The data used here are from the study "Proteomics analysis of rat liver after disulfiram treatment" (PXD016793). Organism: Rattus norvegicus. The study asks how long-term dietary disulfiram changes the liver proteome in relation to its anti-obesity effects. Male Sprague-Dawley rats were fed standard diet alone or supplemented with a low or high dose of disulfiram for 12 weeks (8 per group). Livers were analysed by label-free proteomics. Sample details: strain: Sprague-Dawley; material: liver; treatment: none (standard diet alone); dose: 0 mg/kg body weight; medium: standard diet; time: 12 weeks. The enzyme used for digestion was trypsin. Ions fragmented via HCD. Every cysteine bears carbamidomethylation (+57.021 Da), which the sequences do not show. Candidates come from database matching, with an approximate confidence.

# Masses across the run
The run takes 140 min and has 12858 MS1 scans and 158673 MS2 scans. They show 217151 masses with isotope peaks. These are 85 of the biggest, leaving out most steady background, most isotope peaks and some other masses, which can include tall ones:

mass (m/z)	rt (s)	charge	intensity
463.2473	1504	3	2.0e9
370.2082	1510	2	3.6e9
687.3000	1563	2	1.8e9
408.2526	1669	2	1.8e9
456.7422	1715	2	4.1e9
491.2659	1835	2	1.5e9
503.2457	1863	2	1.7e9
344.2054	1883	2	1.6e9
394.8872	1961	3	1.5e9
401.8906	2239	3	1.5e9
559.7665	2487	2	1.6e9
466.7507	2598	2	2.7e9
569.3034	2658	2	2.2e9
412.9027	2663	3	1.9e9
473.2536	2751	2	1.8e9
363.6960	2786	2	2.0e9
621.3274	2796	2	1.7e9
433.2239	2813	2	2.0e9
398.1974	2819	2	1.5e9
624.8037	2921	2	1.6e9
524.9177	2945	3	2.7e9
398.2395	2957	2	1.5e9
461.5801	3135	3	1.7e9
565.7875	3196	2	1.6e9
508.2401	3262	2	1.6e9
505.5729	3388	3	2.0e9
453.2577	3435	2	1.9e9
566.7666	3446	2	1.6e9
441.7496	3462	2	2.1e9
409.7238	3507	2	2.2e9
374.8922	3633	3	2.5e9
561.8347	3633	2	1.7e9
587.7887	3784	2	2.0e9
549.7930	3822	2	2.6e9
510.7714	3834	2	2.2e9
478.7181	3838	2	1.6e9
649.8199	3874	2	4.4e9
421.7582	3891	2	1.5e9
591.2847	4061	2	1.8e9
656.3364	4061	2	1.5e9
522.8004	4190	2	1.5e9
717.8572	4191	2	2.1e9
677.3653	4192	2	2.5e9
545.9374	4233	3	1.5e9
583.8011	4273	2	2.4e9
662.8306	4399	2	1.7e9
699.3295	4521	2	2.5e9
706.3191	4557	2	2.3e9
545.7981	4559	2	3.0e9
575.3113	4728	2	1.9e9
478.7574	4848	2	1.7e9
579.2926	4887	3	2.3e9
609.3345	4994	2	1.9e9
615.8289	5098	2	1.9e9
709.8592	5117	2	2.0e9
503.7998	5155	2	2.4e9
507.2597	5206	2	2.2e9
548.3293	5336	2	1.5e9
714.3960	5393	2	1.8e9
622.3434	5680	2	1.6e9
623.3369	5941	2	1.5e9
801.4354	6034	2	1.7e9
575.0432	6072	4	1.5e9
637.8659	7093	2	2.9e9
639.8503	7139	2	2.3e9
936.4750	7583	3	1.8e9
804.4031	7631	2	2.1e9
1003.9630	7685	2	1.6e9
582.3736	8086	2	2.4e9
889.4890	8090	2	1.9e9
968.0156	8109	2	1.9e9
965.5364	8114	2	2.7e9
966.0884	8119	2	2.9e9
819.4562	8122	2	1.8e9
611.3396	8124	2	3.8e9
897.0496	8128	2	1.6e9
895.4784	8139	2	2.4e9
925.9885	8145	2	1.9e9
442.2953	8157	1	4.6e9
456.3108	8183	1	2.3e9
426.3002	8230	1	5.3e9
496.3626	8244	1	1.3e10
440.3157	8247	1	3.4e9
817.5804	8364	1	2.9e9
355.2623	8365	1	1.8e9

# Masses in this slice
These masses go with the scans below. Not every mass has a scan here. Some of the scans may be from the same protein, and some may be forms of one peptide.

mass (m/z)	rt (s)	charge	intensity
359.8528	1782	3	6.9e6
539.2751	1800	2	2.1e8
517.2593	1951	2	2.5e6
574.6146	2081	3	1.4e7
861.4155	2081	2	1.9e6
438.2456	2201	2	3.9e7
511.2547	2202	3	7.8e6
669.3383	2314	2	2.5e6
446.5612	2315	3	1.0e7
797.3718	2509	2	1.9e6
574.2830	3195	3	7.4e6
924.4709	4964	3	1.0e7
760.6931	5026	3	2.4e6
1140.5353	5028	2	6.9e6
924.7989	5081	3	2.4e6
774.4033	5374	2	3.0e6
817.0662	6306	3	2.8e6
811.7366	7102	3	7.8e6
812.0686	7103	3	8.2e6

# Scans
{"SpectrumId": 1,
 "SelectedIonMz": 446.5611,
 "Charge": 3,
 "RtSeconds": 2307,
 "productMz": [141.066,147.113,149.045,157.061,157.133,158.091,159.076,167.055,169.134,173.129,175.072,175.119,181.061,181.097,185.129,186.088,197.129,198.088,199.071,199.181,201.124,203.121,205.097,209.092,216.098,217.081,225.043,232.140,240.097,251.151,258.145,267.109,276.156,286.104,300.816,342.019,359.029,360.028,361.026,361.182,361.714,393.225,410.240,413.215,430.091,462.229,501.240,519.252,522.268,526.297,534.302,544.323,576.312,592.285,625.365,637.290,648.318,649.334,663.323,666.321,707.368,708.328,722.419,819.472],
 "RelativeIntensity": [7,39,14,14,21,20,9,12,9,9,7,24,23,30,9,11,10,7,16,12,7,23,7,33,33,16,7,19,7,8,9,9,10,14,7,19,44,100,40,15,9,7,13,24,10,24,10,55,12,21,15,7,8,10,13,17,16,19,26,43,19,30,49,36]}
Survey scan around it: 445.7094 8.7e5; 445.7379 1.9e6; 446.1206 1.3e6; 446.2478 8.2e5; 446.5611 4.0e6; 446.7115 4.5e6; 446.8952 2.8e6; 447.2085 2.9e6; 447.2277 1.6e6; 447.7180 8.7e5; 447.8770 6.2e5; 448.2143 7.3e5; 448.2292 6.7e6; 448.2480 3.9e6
Best hit: SQSSEPPVIHEK (high, 99%)
Peak annotations:
m/z 147.11: y1
m/z 198.09: b2-H2O
m/z 199.07: b2-NH3
m/z 216.10: b2
m/z 258.15: y2-H2O
m/z 276.16: y2
m/z 286.10: b3-NH3
m/z 361.71: y6++
m/z 410.24: y7++
m/z 413.22: y3
m/z 526.30: y4
m/z 544.32: internal PPVIH
m/z 576.31: internal PVIHE
m/z 625.37: y5
m/z 722.42: y6
m/z 819.47: y7

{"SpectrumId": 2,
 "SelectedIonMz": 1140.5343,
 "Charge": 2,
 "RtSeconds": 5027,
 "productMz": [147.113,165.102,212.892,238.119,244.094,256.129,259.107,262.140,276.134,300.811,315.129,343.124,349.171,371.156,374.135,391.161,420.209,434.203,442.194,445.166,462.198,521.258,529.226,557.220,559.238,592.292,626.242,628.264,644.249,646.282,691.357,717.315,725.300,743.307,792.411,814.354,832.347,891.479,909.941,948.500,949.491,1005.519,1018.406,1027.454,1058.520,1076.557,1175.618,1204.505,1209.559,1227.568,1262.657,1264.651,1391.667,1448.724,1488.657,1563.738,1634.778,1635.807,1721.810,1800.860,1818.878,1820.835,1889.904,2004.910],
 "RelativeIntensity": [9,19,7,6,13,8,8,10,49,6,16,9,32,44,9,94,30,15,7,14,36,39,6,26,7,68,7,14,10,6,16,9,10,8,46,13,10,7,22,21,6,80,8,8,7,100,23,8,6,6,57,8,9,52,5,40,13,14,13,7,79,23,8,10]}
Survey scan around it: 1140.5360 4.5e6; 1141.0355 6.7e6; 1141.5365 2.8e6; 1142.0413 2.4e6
Best hit: FQDAPSADGESVAGGVTVATASDK (high, 99%)
Peak annotations:
m/z 147.11: y1
m/z 238.12: internal APS-H2O
m/z 244.09: internal QD
m/z 256.13: internal APS
m/z 259.11: b2-NH3
m/z 262.14: y2
m/z 276.13: b2
m/z 315.13: internal QDA
m/z 349.17: y3
m/z 371.16: internal DAPS
m/z 374.14: b3-NH3
m/z 391.16: b3
m/z 420.21: y4
m/z 434.20: a4
m/z 445.17: b4-NH3
m/z 462.20: b4
m/z 521.26: y5
m/z 557.22: internal PSADGE
m/z 592.29: y6
m/z 646.28: b6
m/z 691.36: y7
m/z 717.32: b7
m/z 792.41: y8
m/z 832.35: b8
m/z 891.48: y9
m/z 909.94: y20++
m/z 948.50: y10
m/z 1005.52: y11
m/z 1018.41: b10
m/z 1076.56: y12
m/z 1175.62: y13
m/z 1204.51: b12
m/z 1262.66: y14
m/z 1448.72: y16
m/z 1488.66: b16
m/z 1563.74: y17
m/z 1634.78: y18
m/z 1721.81: y19
m/z 1800.86: y20-H2O
m/z 1818.88: y20
m/z 1889.90: y21

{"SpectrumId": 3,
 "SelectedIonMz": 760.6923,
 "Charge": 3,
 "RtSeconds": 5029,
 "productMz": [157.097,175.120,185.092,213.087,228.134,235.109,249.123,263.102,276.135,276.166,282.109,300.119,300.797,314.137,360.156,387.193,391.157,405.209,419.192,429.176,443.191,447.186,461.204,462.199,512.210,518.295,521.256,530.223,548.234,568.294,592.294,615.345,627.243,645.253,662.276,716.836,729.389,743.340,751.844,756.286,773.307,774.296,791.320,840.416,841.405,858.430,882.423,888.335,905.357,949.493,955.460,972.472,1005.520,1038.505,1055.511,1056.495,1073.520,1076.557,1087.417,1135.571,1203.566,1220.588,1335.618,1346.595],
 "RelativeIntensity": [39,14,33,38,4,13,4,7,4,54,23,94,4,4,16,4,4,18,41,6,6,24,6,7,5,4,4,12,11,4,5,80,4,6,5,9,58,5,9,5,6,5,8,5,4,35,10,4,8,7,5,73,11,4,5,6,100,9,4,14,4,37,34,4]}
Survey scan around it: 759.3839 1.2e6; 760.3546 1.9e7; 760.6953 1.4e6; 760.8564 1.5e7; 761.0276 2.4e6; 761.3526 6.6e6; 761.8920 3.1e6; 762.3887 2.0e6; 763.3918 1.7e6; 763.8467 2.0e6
The same neutral mass as scan 2, in a different charge state and at about the same time. Recurring here: scan 2's b2, b3, b4, y5, y6, y11 and y12.
Best hit: FQDAPSADGESVAGGVTVATASDK (fairly high, 90%)
Peak annotations:
m/z 276.14: b2
m/z 391.16: b3
m/z 462.20: b4
m/z 521.26: y5
m/z 592.29: y6
m/z 1005.52: y11
m/z 1076.56: y12
Looks chimeric with: SPDFTNENPLETR, 2+, precursor 760.35. Ions: y1 175.12, b2 185.09, y2 276.17, b3 300.12, y3 405.21, b4 447.19, y4 518.30, b5 548.23, y5 615.35, b6 662.28, y6 729.39, b7 791.32, y7 858.43, b8 905.36, y8 972.47, y9 1073.52, y10 1220.59, y11 1335.62

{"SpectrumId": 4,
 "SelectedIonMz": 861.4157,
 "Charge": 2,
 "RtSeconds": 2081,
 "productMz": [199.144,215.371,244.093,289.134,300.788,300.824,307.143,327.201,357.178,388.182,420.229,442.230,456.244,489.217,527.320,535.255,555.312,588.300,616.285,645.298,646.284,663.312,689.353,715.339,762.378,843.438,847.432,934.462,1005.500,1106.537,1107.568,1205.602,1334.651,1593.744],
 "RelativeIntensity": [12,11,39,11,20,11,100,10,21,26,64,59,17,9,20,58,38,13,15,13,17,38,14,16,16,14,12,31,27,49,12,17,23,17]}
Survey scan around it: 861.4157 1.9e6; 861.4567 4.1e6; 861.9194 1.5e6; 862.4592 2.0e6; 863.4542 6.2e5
Best hit: KGSDEVTASSAATGTSPR (fairly high, 90%)
Peak annotations:
m/z 388.18: b4
m/z 588.30: a6
m/z 616.29: b6
m/z 689.35: y7
m/z 847.43: y9
m/z 934.46: y10
m/z 1005.50: y11
m/z 1106.54: y12
m/z 1205.60: y13
m/z 1334.65: y14
m/z 1593.74: y17

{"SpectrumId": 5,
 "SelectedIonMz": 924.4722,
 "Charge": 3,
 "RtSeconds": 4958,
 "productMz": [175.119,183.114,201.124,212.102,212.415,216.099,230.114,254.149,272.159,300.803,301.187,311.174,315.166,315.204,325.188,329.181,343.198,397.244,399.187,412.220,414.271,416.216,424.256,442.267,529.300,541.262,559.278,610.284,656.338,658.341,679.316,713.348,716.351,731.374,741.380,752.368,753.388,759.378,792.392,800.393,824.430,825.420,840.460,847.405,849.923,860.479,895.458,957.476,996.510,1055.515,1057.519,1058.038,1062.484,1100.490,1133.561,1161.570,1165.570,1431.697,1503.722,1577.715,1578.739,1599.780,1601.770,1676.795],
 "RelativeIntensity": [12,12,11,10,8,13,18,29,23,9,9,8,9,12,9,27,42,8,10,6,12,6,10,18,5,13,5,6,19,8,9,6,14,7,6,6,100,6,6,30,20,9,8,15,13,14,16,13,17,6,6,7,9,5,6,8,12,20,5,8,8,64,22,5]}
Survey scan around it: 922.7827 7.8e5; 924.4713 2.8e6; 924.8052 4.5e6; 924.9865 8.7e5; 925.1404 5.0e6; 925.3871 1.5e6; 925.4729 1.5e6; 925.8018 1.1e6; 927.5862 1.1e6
Best hit: LSAAVSETVSQVPAPSNHTAAPPPGTER (high, 99%)
Peak annotations:
m/z 175.12: y1
m/z 183.11: b2-H2O
m/z 201.12: b2
m/z 212.10: internal SAA-H2O
m/z 216.10: internal SQ
m/z 230.11: internal SAA
m/z 254.15: b3-H2O
m/z 272.16: b3
m/z 315.17: internal VSQ
m/z 315.20: a4
m/z 325.19: b4-H2O
m/z 329.18: internal SAAV
m/z 343.20: b4
m/z 412.22: internal SQVP
m/z 414.27: a5
m/z 416.22: internal TVSQ
m/z 424.26: b5-H2O
m/z 442.27: b5
m/z 529.30: b6
m/z 559.28: y5
m/z 656.34: y6
m/z 658.34: b7
m/z 716.35: y14++
m/z 741.38: b8-H2O
m/z 753.39: y7
m/z 759.38: b8
m/z 800.39: y16++
m/z 824.43: y8
m/z 840.46: b9-H2O
m/z 849.92: y17++
m/z 895.46: y9
m/z 957.48: y19++
m/z 996.51: y10
m/z 1057.52: y21++
m/z 1133.56: y11
m/z 1165.57: y23++
m/z 1431.70: y14
m/z 1599.78: y16

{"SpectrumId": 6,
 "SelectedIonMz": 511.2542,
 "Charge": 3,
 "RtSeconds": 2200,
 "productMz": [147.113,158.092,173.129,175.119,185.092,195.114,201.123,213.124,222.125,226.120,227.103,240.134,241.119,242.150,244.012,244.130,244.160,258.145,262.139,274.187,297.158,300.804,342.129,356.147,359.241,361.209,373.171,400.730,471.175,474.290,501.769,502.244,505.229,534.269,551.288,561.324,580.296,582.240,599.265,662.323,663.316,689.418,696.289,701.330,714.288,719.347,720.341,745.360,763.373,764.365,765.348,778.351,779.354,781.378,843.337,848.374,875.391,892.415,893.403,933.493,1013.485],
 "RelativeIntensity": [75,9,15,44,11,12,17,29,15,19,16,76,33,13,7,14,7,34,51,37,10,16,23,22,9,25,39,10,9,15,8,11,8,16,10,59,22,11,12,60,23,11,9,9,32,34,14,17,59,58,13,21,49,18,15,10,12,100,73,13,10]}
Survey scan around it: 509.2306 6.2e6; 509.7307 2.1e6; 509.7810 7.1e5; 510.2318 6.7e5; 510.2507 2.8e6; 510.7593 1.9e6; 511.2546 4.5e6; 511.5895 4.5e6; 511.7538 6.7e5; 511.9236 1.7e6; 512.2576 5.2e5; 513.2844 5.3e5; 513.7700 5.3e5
Best hit: KEDPEDEKSLVDK (high, 99%)
Peak annotations:
m/z 147.11: y1
m/z 227.10: b4-NH3++
m/z 240.13: b2-H2O
m/z 241.12: b2-NH3
m/z 244.13: y2-H2O
m/z 258.15: b2
m/z 262.14: y2
m/z 342.13: internal EDP
m/z 356.15: b3-NH3
m/z 361.21: y3
m/z 373.17: b3
m/z 400.73: y7-H2O++
m/z 471.18: internal EDPE
m/z 474.29: y4
m/z 561.32: y5
m/z 580.30: y10++
m/z 582.24: b5-NH3
m/z 599.27: b5
m/z 689.42: y6
m/z 696.29: b6-H2O
m/z 714.29: b6
m/z 843.34: b7
m/z 933.49: y8

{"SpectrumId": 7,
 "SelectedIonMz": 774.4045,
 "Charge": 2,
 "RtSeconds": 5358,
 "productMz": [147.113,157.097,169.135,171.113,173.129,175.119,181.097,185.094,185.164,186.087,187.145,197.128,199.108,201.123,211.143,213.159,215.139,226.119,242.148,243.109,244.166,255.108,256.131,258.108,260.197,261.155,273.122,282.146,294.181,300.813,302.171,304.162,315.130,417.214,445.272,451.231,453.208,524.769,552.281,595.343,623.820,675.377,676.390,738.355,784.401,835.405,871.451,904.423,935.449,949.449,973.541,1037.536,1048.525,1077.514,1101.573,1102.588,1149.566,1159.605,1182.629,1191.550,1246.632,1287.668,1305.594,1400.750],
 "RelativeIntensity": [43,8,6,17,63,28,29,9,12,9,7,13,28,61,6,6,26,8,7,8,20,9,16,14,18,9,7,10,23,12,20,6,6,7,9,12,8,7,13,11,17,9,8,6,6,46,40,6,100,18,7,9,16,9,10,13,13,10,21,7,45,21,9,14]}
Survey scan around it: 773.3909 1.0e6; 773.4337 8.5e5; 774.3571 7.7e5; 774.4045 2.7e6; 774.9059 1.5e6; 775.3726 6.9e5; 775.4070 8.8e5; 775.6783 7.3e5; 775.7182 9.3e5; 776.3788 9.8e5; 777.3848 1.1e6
Best hit: SLTPTLPM(ox)ESTLNK (high, 99%)
Peak annotations:
m/z 147.11: y1
m/z 173.13: a2
m/z 201.12: b2
m/z 261.16: y2
m/z 302.17: b3
m/z 524.77: y9++
m/z 595.34: b6-H2O
m/z 623.82: y11++
m/z 871.45: y8-CH4SO
m/z 935.45: y8
m/z 1048.53: y9
m/z 1182.63: y11-CH4SO
m/z 1246.63: y11

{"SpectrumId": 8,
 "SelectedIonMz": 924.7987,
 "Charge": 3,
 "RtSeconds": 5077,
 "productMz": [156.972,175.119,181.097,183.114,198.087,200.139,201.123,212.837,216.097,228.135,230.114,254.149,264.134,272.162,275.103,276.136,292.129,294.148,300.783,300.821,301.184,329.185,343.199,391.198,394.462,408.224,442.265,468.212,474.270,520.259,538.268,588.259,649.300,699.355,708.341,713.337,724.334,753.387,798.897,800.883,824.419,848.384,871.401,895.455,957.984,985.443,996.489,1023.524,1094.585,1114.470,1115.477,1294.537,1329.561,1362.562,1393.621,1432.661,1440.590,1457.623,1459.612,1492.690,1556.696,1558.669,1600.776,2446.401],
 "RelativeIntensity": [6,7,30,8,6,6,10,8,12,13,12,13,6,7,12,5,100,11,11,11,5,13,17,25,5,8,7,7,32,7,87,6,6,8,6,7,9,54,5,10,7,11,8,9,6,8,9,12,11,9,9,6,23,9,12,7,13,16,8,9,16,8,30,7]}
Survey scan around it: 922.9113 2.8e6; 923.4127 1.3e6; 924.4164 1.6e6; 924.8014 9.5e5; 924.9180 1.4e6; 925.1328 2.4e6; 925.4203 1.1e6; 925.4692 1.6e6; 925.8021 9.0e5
Compared with scan 5, the neutral mass is about 0.98 Da heavier. Shared peaks include that scan's b2, b3, b4, b5, y1, y7, y8 and y9. Shifted by that mass, divided by the ion's charge: scan 5's y14 to 1432.66, y16 to 1600.78, y16++ to 800.88, y19++ to 957.98.
Best hit: LSAAVSETVSQVPAPSN(deam)HTAAPPPGTER (fairly high, 85%)
Peak annotations:
m/z 175.12: y1
m/z 183.11: b2-H2O
m/z 201.12: b2
m/z 230.11: internal SAA
m/z 254.15: b3-H2O
m/z 272.16: b3
m/z 343.20: b4
m/z 442.27: b5
m/z 708.34: y14-NH3++
m/z 753.39: y7
m/z 800.88: y16++
m/z 824.42: y8
m/z 895.46: y9
m/z 957.98: y19++
m/z 1432.66: y14
m/z 1600.78: y16

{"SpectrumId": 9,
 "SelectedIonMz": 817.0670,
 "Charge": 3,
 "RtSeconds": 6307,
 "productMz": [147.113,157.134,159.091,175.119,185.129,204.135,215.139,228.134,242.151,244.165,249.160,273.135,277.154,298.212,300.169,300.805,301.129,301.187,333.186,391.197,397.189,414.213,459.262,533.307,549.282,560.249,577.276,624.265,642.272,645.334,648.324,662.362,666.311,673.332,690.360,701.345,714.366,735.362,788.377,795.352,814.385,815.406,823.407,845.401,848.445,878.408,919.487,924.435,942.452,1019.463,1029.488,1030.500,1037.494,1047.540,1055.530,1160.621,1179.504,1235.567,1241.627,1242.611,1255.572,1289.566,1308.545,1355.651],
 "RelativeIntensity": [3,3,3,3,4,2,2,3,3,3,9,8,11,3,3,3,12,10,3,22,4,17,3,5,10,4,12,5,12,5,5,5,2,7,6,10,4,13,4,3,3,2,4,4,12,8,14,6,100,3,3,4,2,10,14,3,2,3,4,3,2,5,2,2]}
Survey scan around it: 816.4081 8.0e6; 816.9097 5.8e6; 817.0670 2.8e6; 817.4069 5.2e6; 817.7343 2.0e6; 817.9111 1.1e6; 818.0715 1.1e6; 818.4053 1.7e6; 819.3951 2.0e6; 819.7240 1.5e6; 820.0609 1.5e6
Best hit: KVEEEVM(ox)NDQALQALSDSLGTR (fairly high, 90%)
Peak annotations:
m/z 175.12: y1
m/z 333.19: y3
m/z 533.31: y5
m/z 648.32: y6
m/z 714.37: b6
m/z 735.36: y7
m/z 848.45: y8
m/z 919.49: y9
m/z 1030.50: y10-NH3
m/z 1047.54: y10
m/z 1160.62: y11
m/z 1289.57: b11

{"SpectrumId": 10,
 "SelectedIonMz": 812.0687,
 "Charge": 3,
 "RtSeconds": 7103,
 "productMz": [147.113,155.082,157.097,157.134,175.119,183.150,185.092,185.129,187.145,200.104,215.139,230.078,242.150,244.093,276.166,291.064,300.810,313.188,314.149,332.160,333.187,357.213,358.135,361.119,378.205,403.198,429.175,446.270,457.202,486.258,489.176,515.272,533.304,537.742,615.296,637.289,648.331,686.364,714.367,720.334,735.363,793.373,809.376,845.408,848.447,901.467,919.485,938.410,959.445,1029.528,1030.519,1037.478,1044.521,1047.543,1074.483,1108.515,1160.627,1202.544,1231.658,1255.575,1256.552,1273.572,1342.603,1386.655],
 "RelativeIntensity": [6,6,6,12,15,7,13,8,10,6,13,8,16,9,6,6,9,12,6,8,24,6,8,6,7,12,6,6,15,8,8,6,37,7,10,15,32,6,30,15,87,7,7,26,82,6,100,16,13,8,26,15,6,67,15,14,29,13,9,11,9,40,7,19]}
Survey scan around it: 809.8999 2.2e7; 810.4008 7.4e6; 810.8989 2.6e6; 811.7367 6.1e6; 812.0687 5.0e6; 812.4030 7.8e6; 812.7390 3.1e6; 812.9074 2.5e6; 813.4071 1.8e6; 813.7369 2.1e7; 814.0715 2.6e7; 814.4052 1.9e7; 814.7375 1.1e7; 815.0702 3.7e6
Best hit: KVEEEVMNDQALQALSDSLGTR isolated at M+1 (high, 99%)
Peak annotations:
m/z 157.13: internal AL-CO
m/z 175.12: y1
m/z 185.13: internal AL
m/z 200.10: internal QA
m/z 230.08: internal ND
m/z 242.15: internal LQ
m/z 244.09: internal DQ
m/z 276.17: y2
m/z 313.19: internal QAL
m/z 333.19: y3
m/z 357.21: b3
m/z 358.14: internal NDQ
m/z 361.12: internal MND
m/z 429.18: internal NDQA
m/z 446.27: y4
m/z 486.26: b4
m/z 489.18: internal MNDQ
m/z 515.27: y10-H2O++
m/z 533.30: y5
m/z 537.74: b9++
m/z 615.30: b5
m/z 637.29: b11++
m/z 648.33: y6
m/z 714.37: b6
m/z 735.36: y7
m/z 793.37: b14++
m/z 845.41: b7
m/z 848.45: y8
m/z 901.47: y9-H2O
m/z 919.49: y9
m/z 959.45: b8
m/z 1029.53: y10-H2O
m/z 1030.52: y10-NH3
m/z 1047.54: y10
m/z 1074.48: b9
m/z 1160.63: y11
m/z 1202.54: b10
m/z 1231.66: y12
m/z 1256.55: b11-NH3
m/z 1273.57: b11
m/z 1386.66: b12

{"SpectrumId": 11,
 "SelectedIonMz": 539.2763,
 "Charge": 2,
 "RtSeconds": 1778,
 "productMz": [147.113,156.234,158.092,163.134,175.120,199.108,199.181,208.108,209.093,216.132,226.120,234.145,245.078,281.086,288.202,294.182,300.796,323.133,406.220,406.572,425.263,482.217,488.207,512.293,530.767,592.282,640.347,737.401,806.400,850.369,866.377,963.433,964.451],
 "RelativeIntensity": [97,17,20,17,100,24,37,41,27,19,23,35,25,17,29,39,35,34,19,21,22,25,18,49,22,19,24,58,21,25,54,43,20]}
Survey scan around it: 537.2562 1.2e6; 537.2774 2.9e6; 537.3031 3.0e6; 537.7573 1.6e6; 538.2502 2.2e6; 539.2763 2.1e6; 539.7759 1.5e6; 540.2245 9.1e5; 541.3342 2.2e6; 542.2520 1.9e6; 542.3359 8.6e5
Best hit: QPDPQSHLR (high, 99%)
Peak annotations:
m/z 158.09: y1-NH3
m/z 175.12: y1
m/z 208.11: b2-H2O
m/z 209.09: b2-NH3
m/z 226.12: b2
m/z 288.20: y2
m/z 323.13: b3-H2O
m/z 425.26: y3
m/z 512.29: y4
m/z 530.77: p-NH3++
m/z 640.35: y5
m/z 737.40: y6

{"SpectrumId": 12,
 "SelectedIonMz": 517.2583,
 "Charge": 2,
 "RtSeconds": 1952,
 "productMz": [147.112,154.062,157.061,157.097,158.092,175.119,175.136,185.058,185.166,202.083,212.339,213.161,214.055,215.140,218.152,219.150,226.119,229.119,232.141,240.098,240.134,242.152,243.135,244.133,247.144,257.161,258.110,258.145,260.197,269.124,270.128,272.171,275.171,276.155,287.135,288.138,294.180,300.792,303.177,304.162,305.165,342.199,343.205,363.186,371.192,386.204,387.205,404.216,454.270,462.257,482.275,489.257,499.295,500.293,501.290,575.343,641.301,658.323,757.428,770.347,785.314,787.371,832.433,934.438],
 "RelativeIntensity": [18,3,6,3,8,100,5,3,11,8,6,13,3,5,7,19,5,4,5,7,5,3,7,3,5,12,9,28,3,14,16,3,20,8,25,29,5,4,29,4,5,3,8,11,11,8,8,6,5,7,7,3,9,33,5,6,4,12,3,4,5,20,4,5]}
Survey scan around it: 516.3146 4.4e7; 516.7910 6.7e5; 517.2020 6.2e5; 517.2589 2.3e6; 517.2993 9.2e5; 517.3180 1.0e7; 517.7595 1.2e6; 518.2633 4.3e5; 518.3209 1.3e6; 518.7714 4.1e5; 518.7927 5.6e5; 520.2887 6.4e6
Best hit: SNEQIVSEK (fairly high, 90%)
Peak annotations:
m/z 147.11: y1
m/z 185.06: b2-NH3
m/z 202.08: b2
m/z 258.15: y2-H2O
m/z 276.16: y2
m/z 363.19: y3
m/z 462.26: y4
m/z 575.34: y5
m/z 832.43: y7

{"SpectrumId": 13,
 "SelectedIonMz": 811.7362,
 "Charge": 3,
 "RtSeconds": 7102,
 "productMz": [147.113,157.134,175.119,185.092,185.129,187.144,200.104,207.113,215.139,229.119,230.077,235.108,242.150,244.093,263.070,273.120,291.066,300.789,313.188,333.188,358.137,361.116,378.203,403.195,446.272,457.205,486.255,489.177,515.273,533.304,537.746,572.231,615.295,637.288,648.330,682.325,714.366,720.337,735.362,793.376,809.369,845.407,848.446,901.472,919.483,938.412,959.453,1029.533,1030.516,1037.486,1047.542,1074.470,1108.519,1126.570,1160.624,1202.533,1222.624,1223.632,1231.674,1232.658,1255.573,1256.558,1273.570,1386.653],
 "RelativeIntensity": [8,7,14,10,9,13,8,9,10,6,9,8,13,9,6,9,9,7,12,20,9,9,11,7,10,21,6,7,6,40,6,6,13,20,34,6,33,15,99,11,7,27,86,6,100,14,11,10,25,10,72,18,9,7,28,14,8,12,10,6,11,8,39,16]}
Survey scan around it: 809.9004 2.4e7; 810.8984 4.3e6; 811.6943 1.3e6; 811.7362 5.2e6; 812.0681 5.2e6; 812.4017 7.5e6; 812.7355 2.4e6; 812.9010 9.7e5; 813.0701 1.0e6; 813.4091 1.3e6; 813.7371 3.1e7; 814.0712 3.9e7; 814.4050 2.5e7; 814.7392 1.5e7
Compared with scan 9, the neutral mass is about 15.99 Da lighter. The peaks in common include that scan's y3, y5, y6, y7, y8, y9, y10 and y11. Shifted by that mass: that scan's b11 to 1273.57.
Best hit: KVEEEVMNDQALQALSDSLGTR (high, 99%)
Peak annotations:
m/z 175.12: y1
m/z 200.10: internal QA
m/z 229.12: internal VE
m/z 230.08: internal ND
m/z 242.15: internal LQ
m/z 244.09: internal DQ
m/z 313.19: internal QAL
m/z 333.19: y3
m/z 358.14: internal NDQ
m/z 361.12: internal MND
m/z 446.27: y4
m/z 486.26: b4
m/z 489.18: internal MNDQ
m/z 515.27: y10-H2O++
m/z 533.30: y5
m/z 537.75: b9++
m/z 615.30: b5
m/z 637.29: b11++
m/z 648.33: y6
m/z 714.37: b6
m/z 735.36: y7
m/z 793.38: b14++
m/z 845.41: b7
m/z 848.45: y8
m/z 901.47: y9-H2O
m/z 919.48: y9
m/z 959.45: b8
m/z 1029.53: y10-H2O
m/z 1030.52: y10-NH3
m/z 1047.54: y10
m/z 1074.47: b9
m/z 1160.62: y11
m/z 1202.53: b10
m/z 1273.57: b11
m/z 1386.65: b12
Looks chimeric with: IAPSFAVESM(ox)EDALK, 2+, precursor 812.40. Ions: y1 147.11, b2 185.13, y7 809.37, y8 938.41, y9 1037.49, y10 1108.52

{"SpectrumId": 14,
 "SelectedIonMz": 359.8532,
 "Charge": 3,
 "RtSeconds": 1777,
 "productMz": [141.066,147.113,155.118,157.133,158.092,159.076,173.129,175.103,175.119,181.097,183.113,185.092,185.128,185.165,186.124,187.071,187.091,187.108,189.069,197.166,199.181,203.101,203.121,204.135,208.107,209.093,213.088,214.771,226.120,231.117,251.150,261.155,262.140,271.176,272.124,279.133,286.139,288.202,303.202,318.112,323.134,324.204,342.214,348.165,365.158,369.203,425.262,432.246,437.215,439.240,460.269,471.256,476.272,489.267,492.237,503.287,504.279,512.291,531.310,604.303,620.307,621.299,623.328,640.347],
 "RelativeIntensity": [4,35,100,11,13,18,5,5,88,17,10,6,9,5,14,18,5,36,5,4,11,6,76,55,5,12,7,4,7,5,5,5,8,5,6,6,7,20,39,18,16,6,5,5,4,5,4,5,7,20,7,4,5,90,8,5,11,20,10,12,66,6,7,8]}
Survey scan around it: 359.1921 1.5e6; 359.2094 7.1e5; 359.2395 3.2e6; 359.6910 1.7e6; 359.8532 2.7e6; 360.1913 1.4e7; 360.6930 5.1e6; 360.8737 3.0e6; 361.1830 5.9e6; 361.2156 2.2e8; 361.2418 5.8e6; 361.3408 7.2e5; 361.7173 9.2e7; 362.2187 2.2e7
Same neutral mass as scan 11, in a different charge state and at about the same time. Shared peaks include scan 11's b2, y1, y2, y3, y4 and y5.
Best hit: QPDPQSHLR (high, 99%)
Peak annotations:
m/z 158.09: y1-NH3
m/z 175.12: y1
m/z 208.11: b2-H2O
m/z 209.09: b2-NH3
m/z 226.12: b2
m/z 271.18: y2-NH3
m/z 288.20: y2
m/z 323.13: b3-H2O
m/z 369.20: y6++
m/z 425.26: y3
m/z 512.29: y4
m/z 623.33: y5-NH3
m/z 640.35: y5

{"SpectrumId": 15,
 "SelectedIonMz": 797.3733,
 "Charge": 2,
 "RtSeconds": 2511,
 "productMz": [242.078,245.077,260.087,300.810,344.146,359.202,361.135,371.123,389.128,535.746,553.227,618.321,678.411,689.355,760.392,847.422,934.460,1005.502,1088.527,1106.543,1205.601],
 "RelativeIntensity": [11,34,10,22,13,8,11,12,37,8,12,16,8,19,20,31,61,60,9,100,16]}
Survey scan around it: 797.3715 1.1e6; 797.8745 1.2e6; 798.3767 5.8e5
Compared with scan 4, the neutral mass is about 128.08 Da lighter. Recurring here: that scan's y7, y9, y10, y11, y12 and y13.
Best hit: GSDEVTASSAATGTSPR (high, 99%)
Peak annotations:
m/z 242.08: b3-H2O
m/z 245.08: internal DE
m/z 260.09: b3
m/z 344.15: internal DEV
m/z 359.20: y3
m/z 361.14: a4
m/z 371.12: b4-H2O
m/z 389.13: b4
m/z 618.32: y6
m/z 689.36: y7
m/z 760.39: y8
m/z 847.42: y9
m/z 934.46: y10
m/z 1005.50: y11
m/z 1088.53: y12-H2O
m/z 1106.54: y12
m/z 1205.60: y13

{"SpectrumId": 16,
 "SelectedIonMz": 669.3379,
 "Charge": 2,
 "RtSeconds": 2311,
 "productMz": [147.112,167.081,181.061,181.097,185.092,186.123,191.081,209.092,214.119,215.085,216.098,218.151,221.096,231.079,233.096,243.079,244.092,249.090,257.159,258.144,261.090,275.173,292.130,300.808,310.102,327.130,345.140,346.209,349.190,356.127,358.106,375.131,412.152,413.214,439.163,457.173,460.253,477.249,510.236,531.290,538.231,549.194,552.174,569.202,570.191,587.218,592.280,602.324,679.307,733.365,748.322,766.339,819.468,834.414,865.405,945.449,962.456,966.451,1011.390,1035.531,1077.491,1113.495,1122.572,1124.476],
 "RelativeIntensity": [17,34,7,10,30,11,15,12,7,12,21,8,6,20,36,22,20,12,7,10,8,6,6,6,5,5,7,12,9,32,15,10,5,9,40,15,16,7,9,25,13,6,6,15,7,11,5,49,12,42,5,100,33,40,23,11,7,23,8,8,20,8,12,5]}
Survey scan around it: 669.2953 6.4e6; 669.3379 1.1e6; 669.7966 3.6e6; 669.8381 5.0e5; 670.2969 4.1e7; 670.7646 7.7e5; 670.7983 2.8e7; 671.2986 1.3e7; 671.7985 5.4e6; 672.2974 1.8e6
Same neutral mass as scan 1, at another charge and at about the same time. The peaks in common include that scan's b2, y1, y3 and y7.
Best hit: SQSSEPPVIHEK (fairly high, 90%)
Peak annotations:
m/z 147.11: y1
m/z 216.10: b2
m/z 258.14: y2-H2O
m/z 413.21: y3
m/z 819.47: y7
m/z 1035.53: y9
m/z 1122.57: y10
Looks chimeric with: EPM(ox)TVSSDQMAK, 2+, precursor 670.30. Ions: y2 218.15, y3 349.19, y4 477.25, y6 679.31, y7 766.34, y8 865.41, y9 966.45

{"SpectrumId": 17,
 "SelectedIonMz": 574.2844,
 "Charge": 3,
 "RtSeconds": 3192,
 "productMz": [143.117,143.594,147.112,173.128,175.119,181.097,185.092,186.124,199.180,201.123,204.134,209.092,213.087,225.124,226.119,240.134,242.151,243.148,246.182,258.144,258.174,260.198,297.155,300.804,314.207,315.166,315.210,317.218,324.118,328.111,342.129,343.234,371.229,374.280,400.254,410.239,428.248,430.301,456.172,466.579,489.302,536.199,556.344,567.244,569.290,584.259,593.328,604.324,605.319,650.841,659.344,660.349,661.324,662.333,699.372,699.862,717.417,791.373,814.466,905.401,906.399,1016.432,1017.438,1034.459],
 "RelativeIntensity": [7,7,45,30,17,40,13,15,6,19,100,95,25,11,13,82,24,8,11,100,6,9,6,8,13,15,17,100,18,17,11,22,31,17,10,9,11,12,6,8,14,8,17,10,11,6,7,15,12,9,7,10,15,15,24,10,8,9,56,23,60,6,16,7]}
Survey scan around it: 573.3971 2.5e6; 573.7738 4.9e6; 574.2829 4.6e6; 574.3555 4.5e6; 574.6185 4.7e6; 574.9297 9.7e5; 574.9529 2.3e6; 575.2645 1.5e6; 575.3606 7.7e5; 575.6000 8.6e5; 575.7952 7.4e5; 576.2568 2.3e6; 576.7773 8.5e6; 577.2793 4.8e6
Best hit: (pyro)-QPDPDENKPLDDKVK (high, 99%)
Peak annotations:
m/z 147.11: y1
m/z 181.10: a2
m/z 209.09: b2
m/z 246.18: y2
m/z 324.12: b3
m/z 328.11: internal DPD
m/z 342.13: internal PDE
m/z 374.28: y3
m/z 456.17: internal PDEN
m/z 466.58: y12+++
m/z 489.30: y4
m/z 536.20: b5
m/z 569.29: internal PLDDK
m/z 593.33: y10++
m/z 604.32: y5
m/z 650.84: y11++
m/z 699.37: y12++
m/z 717.42: y6
m/z 814.47: y7

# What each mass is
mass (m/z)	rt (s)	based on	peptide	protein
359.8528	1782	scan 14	QPDPQSHLR	Cast
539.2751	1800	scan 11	QPDPQSHLR	Cast
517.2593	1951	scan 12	SNEQIVSEK	Cast
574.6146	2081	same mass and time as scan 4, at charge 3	KGSDEVTASSAATGTSPR	Cast
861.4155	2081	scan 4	KGSDEVTASSAATGTSPR	Cast
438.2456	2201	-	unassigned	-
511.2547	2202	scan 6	KEDPEDEKSLVDK	Cast
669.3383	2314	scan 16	SQSSEPPVIHEK	Cast
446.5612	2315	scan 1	SQSSEPPVIHEK	Cast
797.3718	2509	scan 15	GSDEVTASSAATGTSPR	Cast
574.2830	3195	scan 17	(pyro)-QPDPDENKPLDDKVK	Cast
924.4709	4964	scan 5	LSAAVSETVSQVPAPSNHTAAPPPGTER	Cast
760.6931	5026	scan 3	FQDAPSADGESVAGGVTVATASDK	Cast
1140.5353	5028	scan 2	FQDAPSADGESVAGGVTVATASDK	Cast
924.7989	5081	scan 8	LSAAVSETVSQVPAPSN(deam)HTAAPPPGTER	Cast
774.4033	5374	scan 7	SLTPTLPM(ox)ESTLNK	Cast
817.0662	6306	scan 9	KVEEEVM(ox)NDQALQALSDSLGTR	Cast
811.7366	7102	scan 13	KVEEEVMNDQALQALSDSLGTR	Cast
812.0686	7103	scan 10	KVEEEVMNDQALQALSDSLGTR isolated at M+1	Cast

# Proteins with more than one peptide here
- Scans 1, 2, 3, 4, 5, 6, 7, 8, 9, 10, 11, 12, 13, 14, 15, 16 and 17: 11 peptides of Calpastatin (Cast, P27321). These scans cover residues 42-59, 75-86, 122-130, 138-161, 171-184, 317-347, 450-462, 540-567 and 587-601 of its 713 residues.